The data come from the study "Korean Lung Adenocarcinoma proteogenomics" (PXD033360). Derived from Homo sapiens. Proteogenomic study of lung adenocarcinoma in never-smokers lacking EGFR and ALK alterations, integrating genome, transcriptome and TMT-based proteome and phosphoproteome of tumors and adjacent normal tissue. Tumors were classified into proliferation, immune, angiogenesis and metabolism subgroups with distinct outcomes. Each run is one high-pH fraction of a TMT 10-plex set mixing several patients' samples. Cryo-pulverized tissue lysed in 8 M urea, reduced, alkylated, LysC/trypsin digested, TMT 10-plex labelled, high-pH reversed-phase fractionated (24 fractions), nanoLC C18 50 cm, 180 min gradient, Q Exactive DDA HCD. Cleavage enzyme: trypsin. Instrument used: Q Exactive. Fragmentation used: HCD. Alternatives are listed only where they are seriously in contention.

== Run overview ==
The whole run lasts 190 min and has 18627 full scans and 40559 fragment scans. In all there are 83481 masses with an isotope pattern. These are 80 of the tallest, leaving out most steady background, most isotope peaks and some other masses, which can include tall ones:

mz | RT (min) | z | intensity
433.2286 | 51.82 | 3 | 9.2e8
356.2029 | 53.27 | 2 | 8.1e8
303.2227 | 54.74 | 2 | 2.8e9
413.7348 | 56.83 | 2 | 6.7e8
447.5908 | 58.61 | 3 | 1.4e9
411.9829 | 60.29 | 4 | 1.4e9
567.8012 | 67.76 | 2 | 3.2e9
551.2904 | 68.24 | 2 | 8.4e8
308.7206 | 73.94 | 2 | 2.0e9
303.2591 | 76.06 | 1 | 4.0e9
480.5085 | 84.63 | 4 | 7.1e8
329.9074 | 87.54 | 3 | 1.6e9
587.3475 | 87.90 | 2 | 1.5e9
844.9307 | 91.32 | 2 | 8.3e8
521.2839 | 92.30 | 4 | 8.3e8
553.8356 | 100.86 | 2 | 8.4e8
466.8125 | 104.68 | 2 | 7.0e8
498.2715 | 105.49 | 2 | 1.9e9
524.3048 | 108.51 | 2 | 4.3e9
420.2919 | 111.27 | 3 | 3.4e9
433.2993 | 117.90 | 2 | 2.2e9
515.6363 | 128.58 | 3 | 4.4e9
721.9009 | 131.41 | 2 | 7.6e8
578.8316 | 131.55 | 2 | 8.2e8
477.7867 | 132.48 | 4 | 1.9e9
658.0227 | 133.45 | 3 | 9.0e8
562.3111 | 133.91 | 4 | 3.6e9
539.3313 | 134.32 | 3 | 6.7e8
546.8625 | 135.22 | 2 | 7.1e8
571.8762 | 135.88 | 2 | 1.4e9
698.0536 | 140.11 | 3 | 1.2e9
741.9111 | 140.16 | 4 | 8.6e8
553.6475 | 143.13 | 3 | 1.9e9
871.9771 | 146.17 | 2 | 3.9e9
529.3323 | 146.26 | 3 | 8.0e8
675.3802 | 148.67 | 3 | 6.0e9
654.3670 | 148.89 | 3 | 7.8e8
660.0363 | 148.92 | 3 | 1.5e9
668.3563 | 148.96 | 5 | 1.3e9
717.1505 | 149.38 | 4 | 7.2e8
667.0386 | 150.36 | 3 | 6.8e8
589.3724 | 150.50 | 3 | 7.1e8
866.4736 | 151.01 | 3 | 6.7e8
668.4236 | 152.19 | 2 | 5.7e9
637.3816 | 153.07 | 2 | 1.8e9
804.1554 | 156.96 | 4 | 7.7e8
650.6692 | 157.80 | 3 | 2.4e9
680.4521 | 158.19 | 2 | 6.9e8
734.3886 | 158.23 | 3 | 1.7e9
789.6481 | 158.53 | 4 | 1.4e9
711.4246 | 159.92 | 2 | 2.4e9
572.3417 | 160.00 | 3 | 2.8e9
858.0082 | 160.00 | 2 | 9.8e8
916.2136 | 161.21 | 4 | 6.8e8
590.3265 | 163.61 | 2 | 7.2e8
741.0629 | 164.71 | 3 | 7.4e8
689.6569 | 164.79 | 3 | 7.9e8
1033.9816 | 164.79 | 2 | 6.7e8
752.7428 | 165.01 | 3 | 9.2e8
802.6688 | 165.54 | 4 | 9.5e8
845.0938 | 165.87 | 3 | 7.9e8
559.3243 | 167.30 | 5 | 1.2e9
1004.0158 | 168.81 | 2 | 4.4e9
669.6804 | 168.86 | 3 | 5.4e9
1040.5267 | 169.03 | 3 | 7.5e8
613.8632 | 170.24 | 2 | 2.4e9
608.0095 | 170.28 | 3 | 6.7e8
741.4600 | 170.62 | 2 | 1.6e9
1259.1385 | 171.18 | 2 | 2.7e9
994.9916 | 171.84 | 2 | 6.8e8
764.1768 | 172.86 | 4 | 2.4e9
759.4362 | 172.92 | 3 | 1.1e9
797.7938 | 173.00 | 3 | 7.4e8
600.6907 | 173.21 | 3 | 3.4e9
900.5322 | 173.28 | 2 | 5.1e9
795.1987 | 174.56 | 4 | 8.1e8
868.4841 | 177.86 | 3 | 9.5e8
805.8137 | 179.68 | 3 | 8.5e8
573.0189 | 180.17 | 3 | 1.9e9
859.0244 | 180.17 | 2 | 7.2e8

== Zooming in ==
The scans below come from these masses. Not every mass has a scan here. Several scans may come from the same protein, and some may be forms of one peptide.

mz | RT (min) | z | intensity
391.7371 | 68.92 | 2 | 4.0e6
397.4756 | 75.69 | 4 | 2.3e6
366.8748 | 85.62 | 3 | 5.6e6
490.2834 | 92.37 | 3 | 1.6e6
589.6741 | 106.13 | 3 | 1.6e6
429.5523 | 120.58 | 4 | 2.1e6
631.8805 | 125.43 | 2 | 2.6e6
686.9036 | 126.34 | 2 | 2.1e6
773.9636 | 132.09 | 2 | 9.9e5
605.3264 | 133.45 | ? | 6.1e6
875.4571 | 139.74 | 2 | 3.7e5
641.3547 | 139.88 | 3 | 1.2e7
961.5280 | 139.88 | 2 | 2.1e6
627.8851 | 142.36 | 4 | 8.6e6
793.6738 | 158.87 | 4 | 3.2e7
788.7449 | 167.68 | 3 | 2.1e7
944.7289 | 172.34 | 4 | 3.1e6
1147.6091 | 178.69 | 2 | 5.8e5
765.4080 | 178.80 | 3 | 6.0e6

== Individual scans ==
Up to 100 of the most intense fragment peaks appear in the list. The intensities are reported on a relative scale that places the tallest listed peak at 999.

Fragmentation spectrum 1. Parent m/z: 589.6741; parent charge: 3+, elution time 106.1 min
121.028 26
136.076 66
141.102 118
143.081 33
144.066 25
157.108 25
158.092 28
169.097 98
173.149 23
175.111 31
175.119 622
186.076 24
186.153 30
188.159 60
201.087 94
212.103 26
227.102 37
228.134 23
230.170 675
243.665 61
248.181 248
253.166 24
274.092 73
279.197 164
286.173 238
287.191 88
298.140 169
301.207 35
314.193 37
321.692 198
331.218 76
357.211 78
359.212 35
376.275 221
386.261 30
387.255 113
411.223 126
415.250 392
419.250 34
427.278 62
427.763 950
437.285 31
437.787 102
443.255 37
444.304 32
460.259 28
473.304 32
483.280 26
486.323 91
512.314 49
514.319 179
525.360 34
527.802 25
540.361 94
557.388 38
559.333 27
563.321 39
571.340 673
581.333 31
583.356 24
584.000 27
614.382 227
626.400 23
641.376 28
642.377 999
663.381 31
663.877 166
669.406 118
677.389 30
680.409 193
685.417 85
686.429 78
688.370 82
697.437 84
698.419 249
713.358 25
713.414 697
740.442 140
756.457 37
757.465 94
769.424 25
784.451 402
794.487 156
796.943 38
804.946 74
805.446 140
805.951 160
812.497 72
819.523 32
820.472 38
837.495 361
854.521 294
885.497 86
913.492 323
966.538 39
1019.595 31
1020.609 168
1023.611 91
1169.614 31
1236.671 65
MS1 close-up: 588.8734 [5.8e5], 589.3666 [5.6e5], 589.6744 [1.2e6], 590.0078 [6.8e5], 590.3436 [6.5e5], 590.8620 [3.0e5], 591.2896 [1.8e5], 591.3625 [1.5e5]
Identified fragments:
y1 +R	175.119
y2 +R	331.218
y3 +I	444.304
y4 +L	557.388
y4++	279.197
y5 +E	686.429
y6 +A	757.465
y7 +P	854.521
y7++	427.763
y9++ +AE	527.802
y10++ +A	563.321
b1 +[+229.1629]-G	287.191
b2 +Q	415.250
b3 +V	514.319
b4 +G	571.340
b5 +A	642.377
b6 +A	713.414
b7 +A	784.451
b8 +E	913.492
b14++	796.943
y1-H2O	157.108
y1-NH3	158.092
y2-NH3	314.193
y3-NH3	427.278
y4-NH3	540.361
y5-NH3	669.406
y6-NH3	740.442
y7-NH3	837.495
y7-NH3++	419.250
y8-NH3	966.538
y8-H2O++	483.280
y12-NH3	1236.671
a2	387.255
a3	486.323
a5	614.382
a6	685.417
a7	756.457
a8	885.497
prec-NH3+++	584.000
PA-CO internal	141.102
AA internal	143.081
PA internal	169.097
AE internal	201.087
EP internal	227.102
QV internal	228.134
AEP internal	298.140
PAEL internal	411.223
PAELIR internal	680.409
cleaved tag	230.170
Candidates, best first: {"[+229.1629]-GQVGAAAEPAELIRR": "99%"}
Protein: Tetratricopeptide repeat protein 9A (TTC9, Q92623)

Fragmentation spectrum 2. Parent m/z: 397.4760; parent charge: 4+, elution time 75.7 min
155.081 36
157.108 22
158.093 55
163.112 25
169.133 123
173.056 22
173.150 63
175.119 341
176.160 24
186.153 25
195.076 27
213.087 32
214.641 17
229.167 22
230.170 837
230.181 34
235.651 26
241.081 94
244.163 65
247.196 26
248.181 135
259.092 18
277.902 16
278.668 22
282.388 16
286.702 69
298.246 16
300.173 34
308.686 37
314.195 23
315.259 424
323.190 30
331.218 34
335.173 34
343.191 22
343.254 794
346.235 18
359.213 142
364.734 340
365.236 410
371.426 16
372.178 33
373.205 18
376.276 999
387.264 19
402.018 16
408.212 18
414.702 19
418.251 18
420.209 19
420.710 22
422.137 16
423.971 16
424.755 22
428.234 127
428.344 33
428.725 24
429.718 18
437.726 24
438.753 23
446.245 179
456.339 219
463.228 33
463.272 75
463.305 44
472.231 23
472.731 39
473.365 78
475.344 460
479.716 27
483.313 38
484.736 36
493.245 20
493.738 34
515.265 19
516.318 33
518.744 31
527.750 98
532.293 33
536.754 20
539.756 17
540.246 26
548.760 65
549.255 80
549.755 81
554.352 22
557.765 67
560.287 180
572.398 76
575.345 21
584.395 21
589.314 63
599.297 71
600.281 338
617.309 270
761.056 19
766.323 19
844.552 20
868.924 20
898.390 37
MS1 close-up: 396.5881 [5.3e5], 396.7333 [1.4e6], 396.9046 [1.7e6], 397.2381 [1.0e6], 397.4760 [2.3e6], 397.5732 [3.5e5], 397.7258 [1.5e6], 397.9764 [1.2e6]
Identified fragments:
y1 +R	175.119
y2 +R	331.218
y3++ +R	244.163
y3+++	163.112
y4++ +E	308.686
y5++ +E	373.205
y6++ +E	437.726
y7+++ +E	335.173
b1 +[+229.1629]-L	343.254
b2 +L	456.339
b3 +Q	584.395
y1-H2O	157.108
y1-NH3	158.093
y2-NH3	314.195
y3-NH3++	235.651
y4-NH3++	300.173
y6-H2O++	428.725
y7-H2O++	493.245
y7-NH3++	493.738
y8-NH3++	557.765
a1	315.259
a2	428.344
cleaved tag	230.170
Candidates, best first: {"[+229.1629]-LLQEEEERRR": "99%"}
Protein: Differentially expressed in FDCP 6 homolog (DEF6, Q9H4E7)

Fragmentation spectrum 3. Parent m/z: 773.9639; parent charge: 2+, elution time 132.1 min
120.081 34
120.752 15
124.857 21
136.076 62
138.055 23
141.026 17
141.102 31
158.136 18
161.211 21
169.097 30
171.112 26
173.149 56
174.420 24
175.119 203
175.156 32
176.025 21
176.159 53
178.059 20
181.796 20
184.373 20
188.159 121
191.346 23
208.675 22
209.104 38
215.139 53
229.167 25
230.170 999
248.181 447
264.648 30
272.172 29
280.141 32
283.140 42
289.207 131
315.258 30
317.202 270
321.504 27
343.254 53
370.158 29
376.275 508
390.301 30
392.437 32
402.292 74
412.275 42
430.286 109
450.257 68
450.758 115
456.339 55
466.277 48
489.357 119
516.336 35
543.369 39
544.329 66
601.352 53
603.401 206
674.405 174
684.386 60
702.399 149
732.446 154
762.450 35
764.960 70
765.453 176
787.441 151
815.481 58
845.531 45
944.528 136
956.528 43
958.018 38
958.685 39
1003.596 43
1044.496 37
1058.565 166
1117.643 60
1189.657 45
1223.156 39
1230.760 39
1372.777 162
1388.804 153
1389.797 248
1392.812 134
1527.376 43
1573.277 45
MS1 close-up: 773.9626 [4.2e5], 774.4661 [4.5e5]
Identified fragments:
y1 +K[+229.1629]	376.275
y2 +L	489.357
y3 +N	603.401
y4 +E	732.446
y5 +I	845.531
y7 +GT	1003.596
y8 +N	1117.643
b1 +[+229.1629]-S	317.202
b2 +L	430.286
b3 +N	544.329
b4 +G	601.352
b5 +T	702.399
b6 +I	815.481
b7 +E	944.528
b8 +N	1058.565
b2-H2O	412.275
b5-H2O	684.386
a1	289.207
a2	402.292
a3	516.336
a5	674.405
prec-H2O++	764.960
prec-NH3++	765.453
cleaved tag	230.170
Candidates, best first: {"[+229.1629]-SLNGTIENLK[+229.1629]": "99%"}
Protein: Uveal autoantigen with coiled-coil domains and ankyrin repeats (UACA, Q9BZF9)

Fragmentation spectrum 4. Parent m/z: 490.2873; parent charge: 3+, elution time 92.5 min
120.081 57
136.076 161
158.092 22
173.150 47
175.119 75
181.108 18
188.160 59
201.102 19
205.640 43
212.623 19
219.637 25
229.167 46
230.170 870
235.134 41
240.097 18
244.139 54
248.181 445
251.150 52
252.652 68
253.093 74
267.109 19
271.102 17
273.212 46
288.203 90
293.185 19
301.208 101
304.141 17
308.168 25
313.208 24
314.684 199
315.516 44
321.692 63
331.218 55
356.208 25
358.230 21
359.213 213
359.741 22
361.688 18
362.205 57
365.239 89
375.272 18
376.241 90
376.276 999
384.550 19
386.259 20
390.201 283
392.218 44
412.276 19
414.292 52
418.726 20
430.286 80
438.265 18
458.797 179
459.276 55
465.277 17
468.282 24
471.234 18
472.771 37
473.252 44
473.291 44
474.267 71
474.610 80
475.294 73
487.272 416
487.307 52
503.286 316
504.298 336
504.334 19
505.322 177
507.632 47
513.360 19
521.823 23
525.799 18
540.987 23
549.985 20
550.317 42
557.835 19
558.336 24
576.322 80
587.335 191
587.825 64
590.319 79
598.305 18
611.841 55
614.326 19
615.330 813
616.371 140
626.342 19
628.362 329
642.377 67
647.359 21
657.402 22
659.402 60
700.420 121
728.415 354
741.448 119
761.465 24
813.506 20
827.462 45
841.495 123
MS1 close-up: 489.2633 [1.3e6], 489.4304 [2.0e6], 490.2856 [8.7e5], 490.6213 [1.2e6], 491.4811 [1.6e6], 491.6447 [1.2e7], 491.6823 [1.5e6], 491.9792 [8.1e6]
Identified fragments:
y1 +K[+229.1629]	376.276
y3 +HD	628.362
y3++	314.684
y4 +L	741.448
b1 +[+229.1629]-E	359.213
b2 +Q	487.272
b3 +Q	615.330
b4 +L	728.415
b5 +L	841.495
y2-H2O	473.291
b3-NH3	598.305
a1	331.218
a2	459.276
a3	587.335
a4	700.420
a5	813.506
cleaved tag	230.170
Candidates, best first: {"[+229.1629]-EQQLLHDK[+229.1629]": "95%"}
Protein: Arginine/serine-rich protein PNISR (PNISR, Q8TF01)

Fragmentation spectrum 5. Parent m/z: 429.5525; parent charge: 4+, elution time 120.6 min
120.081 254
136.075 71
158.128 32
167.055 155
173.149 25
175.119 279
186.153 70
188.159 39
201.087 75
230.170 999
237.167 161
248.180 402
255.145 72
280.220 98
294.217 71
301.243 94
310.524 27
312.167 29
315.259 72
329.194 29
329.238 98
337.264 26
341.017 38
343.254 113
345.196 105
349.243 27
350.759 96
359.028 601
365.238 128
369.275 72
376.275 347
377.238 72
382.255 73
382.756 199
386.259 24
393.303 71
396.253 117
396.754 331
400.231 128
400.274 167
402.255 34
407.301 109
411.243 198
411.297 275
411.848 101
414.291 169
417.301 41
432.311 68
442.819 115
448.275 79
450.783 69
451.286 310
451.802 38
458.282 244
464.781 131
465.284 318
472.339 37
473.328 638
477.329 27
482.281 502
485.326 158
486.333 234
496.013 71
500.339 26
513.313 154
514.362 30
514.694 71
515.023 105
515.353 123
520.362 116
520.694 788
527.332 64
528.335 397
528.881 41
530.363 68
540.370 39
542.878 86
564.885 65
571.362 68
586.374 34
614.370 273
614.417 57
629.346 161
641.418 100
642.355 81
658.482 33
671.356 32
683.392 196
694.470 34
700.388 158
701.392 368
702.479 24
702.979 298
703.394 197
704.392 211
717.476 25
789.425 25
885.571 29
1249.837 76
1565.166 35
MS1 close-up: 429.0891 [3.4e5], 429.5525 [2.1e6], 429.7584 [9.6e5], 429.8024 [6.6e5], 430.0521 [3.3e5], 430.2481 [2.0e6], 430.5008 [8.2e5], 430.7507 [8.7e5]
Identified fragments:
y1 +R	175.119
y6++	451.802
y8++ +LL	564.885
b1++ +[+229.1629]-K[+229.1629]	294.217
b2++ +L	350.759
b3++ +L	407.301
b4++ +A	442.819
b5++ +S	486.333
b6++ +L	542.878
b8+++ +VK[+229.1629]	514.362
y2-NH3	515.353
y3-NH3	614.417
y6-NH3	885.571
b5-H2O++	477.329
cleaved tag	230.170
Candidates, best first: {"[+229.1629]-K[+229.1629]LLASLVK[+229.1629]R": "90%"}
Protein: Transcription intermediary factor 1-beta (TRIM28, Q13263)

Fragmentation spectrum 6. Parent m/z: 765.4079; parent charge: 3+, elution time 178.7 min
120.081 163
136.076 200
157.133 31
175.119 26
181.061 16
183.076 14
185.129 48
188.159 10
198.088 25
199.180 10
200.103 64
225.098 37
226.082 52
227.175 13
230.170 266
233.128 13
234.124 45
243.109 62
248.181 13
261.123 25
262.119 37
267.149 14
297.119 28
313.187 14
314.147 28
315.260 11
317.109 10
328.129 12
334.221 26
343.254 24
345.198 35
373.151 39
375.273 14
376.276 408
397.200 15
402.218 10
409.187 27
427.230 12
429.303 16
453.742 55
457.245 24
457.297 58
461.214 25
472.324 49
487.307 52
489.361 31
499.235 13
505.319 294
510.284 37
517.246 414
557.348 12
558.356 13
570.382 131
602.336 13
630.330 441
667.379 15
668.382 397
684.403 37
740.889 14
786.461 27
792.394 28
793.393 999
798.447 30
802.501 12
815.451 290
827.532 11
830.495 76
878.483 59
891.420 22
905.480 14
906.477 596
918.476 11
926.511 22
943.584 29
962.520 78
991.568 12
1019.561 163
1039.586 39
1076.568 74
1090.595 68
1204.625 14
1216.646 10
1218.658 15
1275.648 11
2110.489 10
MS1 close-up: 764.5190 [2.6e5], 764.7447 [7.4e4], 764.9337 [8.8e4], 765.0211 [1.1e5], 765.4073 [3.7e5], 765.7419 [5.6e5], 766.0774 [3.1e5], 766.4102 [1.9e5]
Identified fragments:
y1 +K[+229.1629]	376.276
y2 +E	505.319
y3 +Y	668.382
y4 +F	815.451
y5 +F	962.520
y6 +N	1076.568
y7 +Q	1204.625
y8 +A	1275.648
b1 +[+229.1629]-D	345.198
b2 +G	402.218
b3 +D	517.246
b4 +L	630.330
b5 +Y	793.393
b6 +I	906.477
b7 +L	1019.561
b8 +A	1090.595
b9 +Q	1218.658
y2-H2O	487.307
b3-H2O	499.235
a4	602.336
a6	878.483
a7	991.568
LA-CO internal	157.133
LA internal	185.129
IL-CO internal	199.180
AQ internal	200.103
IL internal	227.175
NF-CO internal	234.124
QN internal	243.109
NF internal	262.119
LAQ internal	313.187
AQN internal	314.147
NFF internal	409.187
LAQN internal	427.230
AQNF internal	461.214
imm(F)	120.081
imm(Y)	136.076
cleaved tag	230.170
Candidates, best first: {"[+229.1629]-DGDLYILAQNFFYEK[+229.1629]": "99%"}
Protein: Heparan sulfate 2-O-sulfotransferase 1 (HS2ST1, Q7LGA3)

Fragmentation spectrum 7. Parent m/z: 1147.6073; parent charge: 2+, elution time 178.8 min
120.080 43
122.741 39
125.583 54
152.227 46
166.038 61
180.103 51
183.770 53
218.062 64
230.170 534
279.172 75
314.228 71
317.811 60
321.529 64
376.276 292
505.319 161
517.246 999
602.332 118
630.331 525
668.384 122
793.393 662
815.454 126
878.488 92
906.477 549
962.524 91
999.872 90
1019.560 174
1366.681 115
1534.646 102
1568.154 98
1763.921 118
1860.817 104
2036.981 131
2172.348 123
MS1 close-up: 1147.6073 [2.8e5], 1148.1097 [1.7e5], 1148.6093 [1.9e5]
Same neutral mass as scan 6, at another charge and at about the same time. Shared peaks include scan 6's b5, b6, b7, y1, y2, y3, y4 and y5.
Identified fragments:
y1 +K[+229.1629]	376.276
y2 +E	505.319
y3 +Y	668.384
y4 +F	815.454
y5 +F	962.524
b3 +[+229.1629]-DGD	517.246
b4 +L	630.331
b5 +Y	793.393
b6 +I	906.477
b7 +L	1019.560
a4	602.332
a6	878.488
imm(F)	120.080
cleaved tag	230.170
Candidates, best first: {"[+229.1629]-DGDLYILAQNFFYEK[+229.1629]": "99%"}
Protein: Heparan sulfate 2-O-sulfotransferase 1 (HS2ST1, Q7LGA3)

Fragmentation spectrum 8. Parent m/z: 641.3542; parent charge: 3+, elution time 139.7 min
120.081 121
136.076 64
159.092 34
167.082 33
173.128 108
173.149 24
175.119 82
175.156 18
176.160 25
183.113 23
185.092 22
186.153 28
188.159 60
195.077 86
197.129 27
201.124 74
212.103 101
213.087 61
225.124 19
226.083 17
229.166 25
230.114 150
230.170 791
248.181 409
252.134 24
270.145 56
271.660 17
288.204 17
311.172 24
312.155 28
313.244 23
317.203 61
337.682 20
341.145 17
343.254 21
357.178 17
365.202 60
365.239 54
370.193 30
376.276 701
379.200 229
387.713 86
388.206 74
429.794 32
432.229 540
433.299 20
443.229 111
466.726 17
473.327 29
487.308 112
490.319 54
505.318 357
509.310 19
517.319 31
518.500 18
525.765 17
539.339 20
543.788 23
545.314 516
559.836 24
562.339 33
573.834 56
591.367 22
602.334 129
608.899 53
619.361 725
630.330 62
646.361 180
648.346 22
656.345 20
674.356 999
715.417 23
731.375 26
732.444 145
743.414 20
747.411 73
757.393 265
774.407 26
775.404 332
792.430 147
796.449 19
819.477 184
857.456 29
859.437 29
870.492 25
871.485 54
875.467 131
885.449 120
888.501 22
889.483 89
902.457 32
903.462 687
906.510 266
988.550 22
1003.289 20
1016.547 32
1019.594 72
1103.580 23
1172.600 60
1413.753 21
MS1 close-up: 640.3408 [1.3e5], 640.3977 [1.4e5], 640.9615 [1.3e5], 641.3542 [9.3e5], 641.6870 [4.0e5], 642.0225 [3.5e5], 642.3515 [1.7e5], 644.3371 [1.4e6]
Identified fragments:
y1 +K[+229.1629]	376.276
y2 +E	505.318
y3 +N	619.361
y4 +L	732.444
y5 +S	819.477
y6 +S	906.510
y7 +I	1019.594
b1 +[+229.1629]-S	317.203
b2 +D	432.229
b3 +L	545.314
b4 +E	674.356
b5 +T	775.404
b6 +Q	903.462
b7 +I	1016.547
b8 +S	1103.580
y2-H2O	487.308
y3-NH3	602.334
y4-NH3	715.417
y6-H2O	888.501
y6-NH3	889.483
b4-H2O	656.345
b5-H2O	757.393
b6-H2O	885.449
b9-H2O	1172.600
a3	517.319
a4	646.361
a5	747.411
a6	875.467
a7	988.550
IS-CO internal	173.128
IS-H2O internal	183.113
IS internal	201.124
TQ-H2O internal	212.103
TQ internal	230.114
LNE internal	357.178
cleaved tag	230.170
Candidates, best first: {"[+229.1629]-SDLETQISSLNEK[+229.1629]": "99%"}
Protein: Uveal autoantigen with coiled-coil domains and ankyrin repeats (UACA, Q9BZF9)

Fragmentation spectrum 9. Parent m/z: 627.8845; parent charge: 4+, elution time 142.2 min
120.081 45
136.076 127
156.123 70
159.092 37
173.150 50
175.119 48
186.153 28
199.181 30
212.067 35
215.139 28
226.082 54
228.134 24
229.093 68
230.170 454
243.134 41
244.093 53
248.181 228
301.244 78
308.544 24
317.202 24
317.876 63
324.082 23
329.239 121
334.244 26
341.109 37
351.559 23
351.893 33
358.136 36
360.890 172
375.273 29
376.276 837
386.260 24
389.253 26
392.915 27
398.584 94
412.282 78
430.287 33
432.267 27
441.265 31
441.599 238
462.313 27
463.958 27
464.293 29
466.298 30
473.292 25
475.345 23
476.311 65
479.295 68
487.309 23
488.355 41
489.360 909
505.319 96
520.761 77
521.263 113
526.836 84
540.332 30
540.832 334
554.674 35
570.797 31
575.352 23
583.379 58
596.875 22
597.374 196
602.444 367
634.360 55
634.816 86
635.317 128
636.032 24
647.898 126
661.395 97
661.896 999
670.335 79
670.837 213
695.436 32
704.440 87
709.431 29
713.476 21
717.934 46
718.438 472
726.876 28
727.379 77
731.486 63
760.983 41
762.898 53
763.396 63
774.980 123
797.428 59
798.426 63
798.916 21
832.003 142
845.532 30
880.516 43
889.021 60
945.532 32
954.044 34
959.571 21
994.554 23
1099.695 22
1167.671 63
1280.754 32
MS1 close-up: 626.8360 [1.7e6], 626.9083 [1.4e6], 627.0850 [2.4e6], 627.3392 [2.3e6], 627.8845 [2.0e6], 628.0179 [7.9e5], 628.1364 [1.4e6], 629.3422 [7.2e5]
Identified fragments:
y1 +K[+229.1629]	376.276
y2 +L	489.360
y3 +L	602.444
y4 +E	731.486
y5 +N	845.532
y6 +N	959.571
b1 +[+229.1629]-V	329.239
b2 +H	466.298
b3++ +K[+229.1629]	412.282
b4++ +Q	476.311
b4+++	317.876
b5++ +E	540.832
b5+++	360.890
b6++ +L	597.374
b6+++	398.584
b7++ +E	661.896
b7+++	441.599
b8++ +L	718.438
b8+++	479.295
b9++ +L	774.980
b10++ +N	832.003
b11++ +N	889.021
b12+++ +E	636.032
y4-H2O	713.476
b8-H2O++	709.431
b11-NH3++	880.516
a1	301.244
EL-CO internal	215.139
NE-H2O internal	226.082
LN internal	228.134
NN internal	229.093
EL internal	243.134
NE internal	244.093
NNE internal	358.136
cleaved tag	230.170
Candidates, best first: {"[+229.1629]-VHK[+229.1629]QELELLNNELLK[+229.1629] as its M+1 isotope": "99%"}
Protein: Angiopoietin-related protein 2 (ANGPTL2, Q9UKU9)

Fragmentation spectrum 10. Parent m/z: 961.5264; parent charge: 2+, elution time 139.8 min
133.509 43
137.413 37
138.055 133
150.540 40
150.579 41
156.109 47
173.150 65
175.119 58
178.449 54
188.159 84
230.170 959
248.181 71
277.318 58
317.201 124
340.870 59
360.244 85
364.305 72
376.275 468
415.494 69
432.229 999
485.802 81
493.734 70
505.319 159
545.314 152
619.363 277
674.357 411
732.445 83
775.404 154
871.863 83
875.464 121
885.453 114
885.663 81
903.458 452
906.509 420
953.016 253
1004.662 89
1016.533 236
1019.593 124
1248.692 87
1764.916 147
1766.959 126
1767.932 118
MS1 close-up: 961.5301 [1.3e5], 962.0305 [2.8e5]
The same neutral mass as scan 8, at another charge and at about the same time. The peaks in common include scan 8's b6, b7, y1, y2, y3, y4, y6 and y7.
Identified fragments:
y1 +K[+229.1629]	376.275
y2 +E	505.319
y3 +N	619.363
y4 +L	732.445
y6 +SS	906.509
y7 +I	1019.593
y9 +TQ	1248.692
b1 +[+229.1629]-S	317.201
b2 +D	432.229
b3 +L	545.314
b4 +E	674.357
b5 +T	775.404
b6 +Q	903.458
b7 +I	1016.533
b6-H2O	885.453
a6	875.464
prec-NH3++	953.016
cleaved tag	230.170
Candidates, best first: {"[+229.1629]-SDLETQISSLNEK[+229.1629]": "99%"}
Protein: Uveal autoantigen with coiled-coil domains and ankyrin repeats (UACA, Q9BZF9)

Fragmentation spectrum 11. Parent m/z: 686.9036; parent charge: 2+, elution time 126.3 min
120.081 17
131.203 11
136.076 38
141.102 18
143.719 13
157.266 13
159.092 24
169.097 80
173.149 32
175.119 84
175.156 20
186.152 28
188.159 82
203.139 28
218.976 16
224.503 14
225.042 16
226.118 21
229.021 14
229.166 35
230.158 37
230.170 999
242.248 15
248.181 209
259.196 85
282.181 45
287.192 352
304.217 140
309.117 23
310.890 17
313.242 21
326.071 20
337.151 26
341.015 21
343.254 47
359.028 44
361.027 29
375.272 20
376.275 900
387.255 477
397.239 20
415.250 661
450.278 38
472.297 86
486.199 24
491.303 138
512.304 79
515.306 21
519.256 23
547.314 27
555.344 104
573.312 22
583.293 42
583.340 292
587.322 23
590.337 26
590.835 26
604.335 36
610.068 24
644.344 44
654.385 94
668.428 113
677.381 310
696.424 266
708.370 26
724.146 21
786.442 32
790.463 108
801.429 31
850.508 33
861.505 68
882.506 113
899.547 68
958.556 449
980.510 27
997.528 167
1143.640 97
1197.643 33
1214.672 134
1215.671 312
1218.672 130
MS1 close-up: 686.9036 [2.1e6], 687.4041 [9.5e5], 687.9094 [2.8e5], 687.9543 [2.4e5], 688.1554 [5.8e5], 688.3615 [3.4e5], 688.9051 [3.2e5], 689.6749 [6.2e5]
Identified fragments:
y1 +K[+229.1629]	376.275
y2 +D	491.303
y3 +W	677.381
y4 +L	790.463
y5 +A	861.505
y6 +P	958.556
b1 +[+229.1629]-G	287.192
b2 +Q	415.250
b3 +P	512.304
b4 +A	583.340
b5 +L	696.424
b6 +W	882.506
b7 +D	997.528
b2-H2O	397.239
b7-NH3	980.510
a1	259.196
a2	387.255
a4	555.344
a5	668.428
PA-CO internal	141.102
PA internal	169.097
QP internal	226.118
PAL internal	282.181
imm(W)	159.092
cleaved tag	230.170
Candidates, best first: {"[+229.1629]-GQPALWDK[+229.1629]": "99%"}
Protein: Choline dehydrogenase, mitochondrial (CHDH, Q8NE62)

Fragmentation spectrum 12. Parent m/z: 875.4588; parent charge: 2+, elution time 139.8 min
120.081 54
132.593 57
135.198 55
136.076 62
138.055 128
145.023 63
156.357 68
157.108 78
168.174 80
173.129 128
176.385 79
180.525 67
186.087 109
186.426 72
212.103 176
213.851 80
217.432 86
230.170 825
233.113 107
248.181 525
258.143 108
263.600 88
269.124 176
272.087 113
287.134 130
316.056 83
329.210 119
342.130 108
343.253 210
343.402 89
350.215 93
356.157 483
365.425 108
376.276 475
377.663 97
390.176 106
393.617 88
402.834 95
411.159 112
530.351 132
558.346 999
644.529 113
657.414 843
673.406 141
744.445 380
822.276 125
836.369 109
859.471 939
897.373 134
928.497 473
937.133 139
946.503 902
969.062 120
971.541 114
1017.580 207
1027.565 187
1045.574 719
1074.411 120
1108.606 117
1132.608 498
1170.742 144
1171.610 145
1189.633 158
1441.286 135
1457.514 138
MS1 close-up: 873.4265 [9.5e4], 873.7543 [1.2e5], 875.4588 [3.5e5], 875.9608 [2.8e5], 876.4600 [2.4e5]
Identified fragments:
y2 +VD	233.113
b1 +[+229.1629]-L	343.253
b3 +SQ	558.346
b4 +V	657.414
b5 +S	744.445
b6 +D	859.471
b7 +S	946.503
b8 +V	1045.574
b9 +S	1132.608
b10 +G	1189.633
b7-H2O	928.497
b8-H2O	1027.565
b10-H2O	1171.610
a3	530.351
a8	1017.580
GQ internal	186.087
GQT-H2O internal	269.124
GQT internal	287.134
cleaved tag	230.170
Candidates, best first: {"[+229.1629]-LSQVSDSVSGQTVVD": "99%"}
Protein: Pre-mRNA-processing factor 6 (PRPF6, O94906)

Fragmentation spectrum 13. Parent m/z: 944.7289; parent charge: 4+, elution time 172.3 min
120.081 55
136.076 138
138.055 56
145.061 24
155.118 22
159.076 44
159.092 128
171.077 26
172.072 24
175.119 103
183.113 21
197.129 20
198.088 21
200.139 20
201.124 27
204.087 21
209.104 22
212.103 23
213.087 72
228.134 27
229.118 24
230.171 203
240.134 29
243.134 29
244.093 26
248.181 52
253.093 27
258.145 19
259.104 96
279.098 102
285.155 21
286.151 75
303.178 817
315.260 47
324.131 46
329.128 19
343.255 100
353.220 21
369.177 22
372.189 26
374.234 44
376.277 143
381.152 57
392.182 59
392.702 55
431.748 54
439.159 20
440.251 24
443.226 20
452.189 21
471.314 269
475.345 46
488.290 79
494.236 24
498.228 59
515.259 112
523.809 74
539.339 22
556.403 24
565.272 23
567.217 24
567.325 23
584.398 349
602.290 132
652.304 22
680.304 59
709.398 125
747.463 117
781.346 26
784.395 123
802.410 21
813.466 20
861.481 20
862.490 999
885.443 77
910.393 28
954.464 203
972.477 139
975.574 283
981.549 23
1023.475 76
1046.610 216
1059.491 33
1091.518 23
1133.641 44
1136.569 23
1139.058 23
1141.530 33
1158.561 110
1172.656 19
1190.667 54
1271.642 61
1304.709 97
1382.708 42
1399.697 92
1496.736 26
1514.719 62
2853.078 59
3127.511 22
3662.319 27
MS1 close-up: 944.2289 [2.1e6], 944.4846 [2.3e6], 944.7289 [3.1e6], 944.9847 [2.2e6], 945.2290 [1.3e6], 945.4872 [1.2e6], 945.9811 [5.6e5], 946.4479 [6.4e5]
Identified fragments:
y1 +R	175.119
y2 +Q	303.178
y4 +PD	515.259
y5 +S	602.290
y7 +SL	802.410
y28++	1514.719
b1 +[+229.1629]-L	343.255
b2 +Q	471.314
b3 +L	584.398
b4 +Y	747.463
b5 +D	862.490
b6 +L	975.574
b7 +A	1046.610
b8 +S	1133.641
b9 +G	1190.667
b10 +N	1304.709
y2-NH3	286.151
y4-NH3	498.228
y7-H2O	784.395
y7-H2O++	392.702
y8-CH4SO	885.443
y9-CH4SO	972.477
y10-CH4SO	1158.561
y11-CH4SO	1271.642
y13-CH4SO	1399.697
y14-NH3++	781.346
y29-CH4SO	3127.511
b9-H2O	1172.656
a1	315.260
a3	556.403
SG internal	145.061
AS internal	159.076
GN internal	172.072
SL-H2O internal	183.113
NL-CO internal	200.139
SL internal	201.124
AH internal	209.104
PD internal	213.087
NL internal	228.134
DL internal	229.118
LE internal	243.134
DQ internal	244.093
HD internal	253.093
SGN internal	259.104
YD internal	279.098
GNL internal	285.155
DAH internal	324.131
SGNL internal	372.189
AHDG internal	381.152
LYD internal	392.182
DAHD internal	439.159
imm(Y)	136.076
imm(W)	159.092
cleaved tag	230.171
Candidates, best first: {"[+229.1629]-LQLYDLASGNLLETIDAHDGALWSM[+15.9949]SLSPDQR as its M+1 isotope": "80%", "[+229.1629]-LQLYDLASGNLLETIDAHDGALW[+15.9949]SMSLSPDQR as its M+1 isotope": "10%"}
The peaks do not settle the modification site.
Protein: WD repeat-containing protein 3 (WDR3, Q9UNX4)

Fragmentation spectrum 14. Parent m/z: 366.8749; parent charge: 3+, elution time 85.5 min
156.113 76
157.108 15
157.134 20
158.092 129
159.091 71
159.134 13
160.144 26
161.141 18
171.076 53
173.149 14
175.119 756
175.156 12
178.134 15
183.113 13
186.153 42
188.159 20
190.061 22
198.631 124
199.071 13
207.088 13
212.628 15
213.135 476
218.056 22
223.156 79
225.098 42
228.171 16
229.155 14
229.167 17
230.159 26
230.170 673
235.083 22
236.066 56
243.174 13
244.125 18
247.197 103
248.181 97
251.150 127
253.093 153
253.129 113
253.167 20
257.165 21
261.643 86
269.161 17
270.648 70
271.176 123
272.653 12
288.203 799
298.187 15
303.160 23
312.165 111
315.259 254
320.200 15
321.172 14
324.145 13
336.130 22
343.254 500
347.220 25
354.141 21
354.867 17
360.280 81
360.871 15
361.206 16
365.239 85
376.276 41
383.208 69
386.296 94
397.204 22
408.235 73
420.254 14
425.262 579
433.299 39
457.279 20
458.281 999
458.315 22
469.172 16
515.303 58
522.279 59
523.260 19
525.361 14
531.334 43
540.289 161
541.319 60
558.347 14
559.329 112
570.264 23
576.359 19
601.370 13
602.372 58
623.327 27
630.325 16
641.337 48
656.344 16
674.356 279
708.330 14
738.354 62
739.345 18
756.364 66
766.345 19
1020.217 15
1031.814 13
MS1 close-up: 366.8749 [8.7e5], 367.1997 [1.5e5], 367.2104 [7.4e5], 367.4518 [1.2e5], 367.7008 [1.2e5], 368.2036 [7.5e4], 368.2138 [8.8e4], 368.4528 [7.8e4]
Identified fragments:
y1 +R	175.119
y2 +L	288.203
y3 +H	425.262
y3++	213.135
y4 +D	540.289
y4++	270.648
y5 +T	641.337
y5++	321.172
y6 +D	756.364
b1 +[+229.1629]-L	343.254
b2 +D	458.281
b3 +T	559.329
b4 +D	674.356
y1-H2O	157.108
y1-NH3	158.092
y2-NH3	271.176
y3-NH3	408.235
y4-H2O	522.279
y4-NH3	523.260
y4-H2O++	261.643
y5-H2O	623.327
y5-H2O++	312.165
y6-H2O	738.354
b3-H2O	541.319
b4-H2O	656.344
b5-H2O++	397.204
a1	315.259
a3	531.334
prec-H2O+++	360.871
HL-CO internal	223.156
DH-CO internal	225.098
HL internal	251.150
DH internal	253.093
TDH-H2O internal	336.130
TDH internal	354.141
cleaved tag	230.170
prec-H2O+++ iso1	361.206
Candidates, best first: {"[+229.1629]-LDTDHLR": "99%"}
Protein: Arf-GAP with Rho-GAP domain, ANK repeat and PH domain-containing protein 1 (ARAP1, Q96P48)

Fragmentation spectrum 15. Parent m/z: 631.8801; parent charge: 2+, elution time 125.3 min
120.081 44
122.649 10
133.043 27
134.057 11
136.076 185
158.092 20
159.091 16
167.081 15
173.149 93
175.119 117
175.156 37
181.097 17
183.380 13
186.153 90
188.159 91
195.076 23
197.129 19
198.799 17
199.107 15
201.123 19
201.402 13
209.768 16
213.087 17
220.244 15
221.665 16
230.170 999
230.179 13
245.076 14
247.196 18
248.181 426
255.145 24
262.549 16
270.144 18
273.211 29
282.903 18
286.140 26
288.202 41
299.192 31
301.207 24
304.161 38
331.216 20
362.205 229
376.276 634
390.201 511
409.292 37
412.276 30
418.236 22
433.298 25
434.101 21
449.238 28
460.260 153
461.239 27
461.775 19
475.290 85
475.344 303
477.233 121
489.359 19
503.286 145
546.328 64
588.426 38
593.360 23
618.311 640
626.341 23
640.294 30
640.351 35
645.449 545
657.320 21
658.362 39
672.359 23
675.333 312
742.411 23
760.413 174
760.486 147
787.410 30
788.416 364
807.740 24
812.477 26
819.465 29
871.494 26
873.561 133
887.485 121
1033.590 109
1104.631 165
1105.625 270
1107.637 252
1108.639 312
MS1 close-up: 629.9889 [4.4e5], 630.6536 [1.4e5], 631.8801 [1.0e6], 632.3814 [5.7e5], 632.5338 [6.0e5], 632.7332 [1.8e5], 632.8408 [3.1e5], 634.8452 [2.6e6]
Identified fragments:
y1 +K[+229.1629]	376.276
y2 +V	475.344
y3 +I	588.426
y4 +G	645.449
y6 +LD	873.561
b1 +[+229.1629]-C[+57.0215]	390.201
b2 +L	503.286
b3 +D	618.311
b4 +G	675.333
b5 +I	788.416
b6 +V	887.485
b4-H2O	657.320
a1	362.205
a2	475.290
LDG internal	286.140
imm(C(cam))	133.043
cleaved tag	230.170
Candidates, best first: {"[+229.1629]-C[+57.0215]LDGIVK[+229.1629]": "99%"}
Protein: Formin-binding protein 1 (FNBP1, Q96RU3)

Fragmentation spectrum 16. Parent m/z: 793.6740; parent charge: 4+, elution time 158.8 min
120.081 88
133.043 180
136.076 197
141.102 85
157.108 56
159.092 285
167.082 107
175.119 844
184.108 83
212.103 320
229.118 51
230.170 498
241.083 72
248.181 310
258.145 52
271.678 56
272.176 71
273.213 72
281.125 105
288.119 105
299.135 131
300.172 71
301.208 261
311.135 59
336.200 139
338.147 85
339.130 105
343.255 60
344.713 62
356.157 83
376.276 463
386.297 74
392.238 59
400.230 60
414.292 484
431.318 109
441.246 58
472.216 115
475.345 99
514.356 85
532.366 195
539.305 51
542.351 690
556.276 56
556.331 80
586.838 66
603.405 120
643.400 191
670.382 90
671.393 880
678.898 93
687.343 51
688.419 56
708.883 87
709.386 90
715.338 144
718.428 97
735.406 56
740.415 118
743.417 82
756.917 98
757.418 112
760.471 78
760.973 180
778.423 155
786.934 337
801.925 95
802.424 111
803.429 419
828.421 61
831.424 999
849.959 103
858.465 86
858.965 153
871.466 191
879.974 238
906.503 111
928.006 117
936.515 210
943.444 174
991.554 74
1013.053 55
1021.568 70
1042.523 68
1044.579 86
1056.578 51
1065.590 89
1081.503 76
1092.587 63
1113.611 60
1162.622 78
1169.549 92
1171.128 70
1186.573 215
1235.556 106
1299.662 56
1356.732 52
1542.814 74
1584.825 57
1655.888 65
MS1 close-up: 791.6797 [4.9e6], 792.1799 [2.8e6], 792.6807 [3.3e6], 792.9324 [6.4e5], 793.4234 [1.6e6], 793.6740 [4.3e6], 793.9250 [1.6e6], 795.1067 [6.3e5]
Identified fragments:
y1 +R	175.119
y4 +PQR	556.331
y6++ +AR	392.238
y9++ +FLE	586.838
y11++ +AI	678.898
y12++ +E	743.417
y13++ +S	786.934
y14++ +W	879.974
y15++ +L	936.515
y17++ +GI	1021.568
b1 +[+229.1629]-A	301.208
b2 +L	414.292
b3 +Q	542.351
b4 +E	671.393
b5 +C[+57.0215]	831.424
b7 +PN	1042.523
b9 +SG	1186.573
b10 +I	1299.662
y1-H2O	157.108
y4-NH3	539.305
y11-NH3++	670.382
y13-NH3++	778.423
y14-NH3++	871.466
y15-NH3++	928.006
y17-NH3++	1013.053
y18-NH3++	1056.578
b9-NH3	1169.549
a1	273.213
a2	386.297
a3	514.356
a4	643.400
a5	803.429
PN-CO internal	184.108
PN internal	212.103
SGI internal	258.145
LW-CO internal	272.176
PNS-H2O internal	281.125
SEA internal	288.119
PNS internal	299.135
LW internal	300.172
PNSG internal	356.157
imm(F)	120.081
imm(C(cam))	133.043
imm(W)	159.092
cleaved tag	230.170
Candidates, best first: {"[+229.1629]-ALQEC[+57.0215]PNSGILWSEAIFLEARPQRR as its M+1 isotope": "99%"}
Protein: Pre-mRNA-processing factor 6 (PRPF6, O94906)

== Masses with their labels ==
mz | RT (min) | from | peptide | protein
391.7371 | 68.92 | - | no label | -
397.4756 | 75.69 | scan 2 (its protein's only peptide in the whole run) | [+229.1629]-LLQEEEERRR | DEF6 (rests on one peptide)
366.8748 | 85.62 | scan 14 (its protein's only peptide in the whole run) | [+229.1629]-LDTDHLR | ARAP1 (rests on one peptide)
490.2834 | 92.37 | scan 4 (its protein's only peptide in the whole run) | [+229.1629]-EQQLLHDK[+229.1629] | PNISR (rests on one peptide)
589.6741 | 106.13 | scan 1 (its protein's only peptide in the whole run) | [+229.1629]-GQVGAAAEPAELIRR | TTC9 (rests on one peptide)
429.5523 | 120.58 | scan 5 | [+229.1629]-K[+229.1629]LLASLVK[+229.1629]R | TRIM28
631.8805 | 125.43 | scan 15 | [+229.1629]-C[+57.0215]LDGIVK[+229.1629] | FNBP1
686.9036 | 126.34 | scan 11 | [+229.1629]-GQPALWDK[+229.1629] | CHDH
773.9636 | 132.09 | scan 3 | [+229.1629]-SLNGTIENLK[+229.1629] | UACA
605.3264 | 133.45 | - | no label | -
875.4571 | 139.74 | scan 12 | [+229.1629]-LSQVSDSVSGQTVVD | PRPF6
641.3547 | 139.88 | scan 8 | [+229.1629]-SDLETQISSLNEK[+229.1629] | UACA
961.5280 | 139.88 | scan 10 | [+229.1629]-SDLETQISSLNEK[+229.1629] | UACA
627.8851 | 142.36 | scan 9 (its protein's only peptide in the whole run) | [+229.1629]-VHK[+229.1629]QELELLNNELLK[+229.1629] as its M+1 isotope | ANGPTL2 (rests on one peptide)
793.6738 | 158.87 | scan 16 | [+229.1629]-ALQEC[+57.0215]PNSGILWSEAIFLEARPQRR as its M+1 isotope | PRPF6
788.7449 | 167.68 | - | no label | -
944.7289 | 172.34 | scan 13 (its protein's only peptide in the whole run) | [+229.1629]-LQLYDLASGNLLETIDAHDGALWSM[+15.9949]SLSPDQR as its M+1 isotope (site uncertain) | WDR3 (rests on one peptide)
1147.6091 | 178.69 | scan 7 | [+229.1629]-DGDLYILAQNFFYEK[+229.1629] | HS2ST1
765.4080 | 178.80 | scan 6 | [+229.1629]-DGDLYILAQNFFYEK[+229.1629] | HS2ST1

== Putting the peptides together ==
- Scans 3, 8 and 10: 2 peptides of Uveal autoantigen with coiled-coil domains and ankyrin repeats (UACA, Q9BZF9). These scans cover residues 1123-1132 and 1234-1246 of its 1416 residues.
- Scans 12 and 16: 2 peptides of Pre-mRNA-processing factor 6 (PRPF6, O94906). These scans cover residues 255-269 and 803-827 of its 941 residues.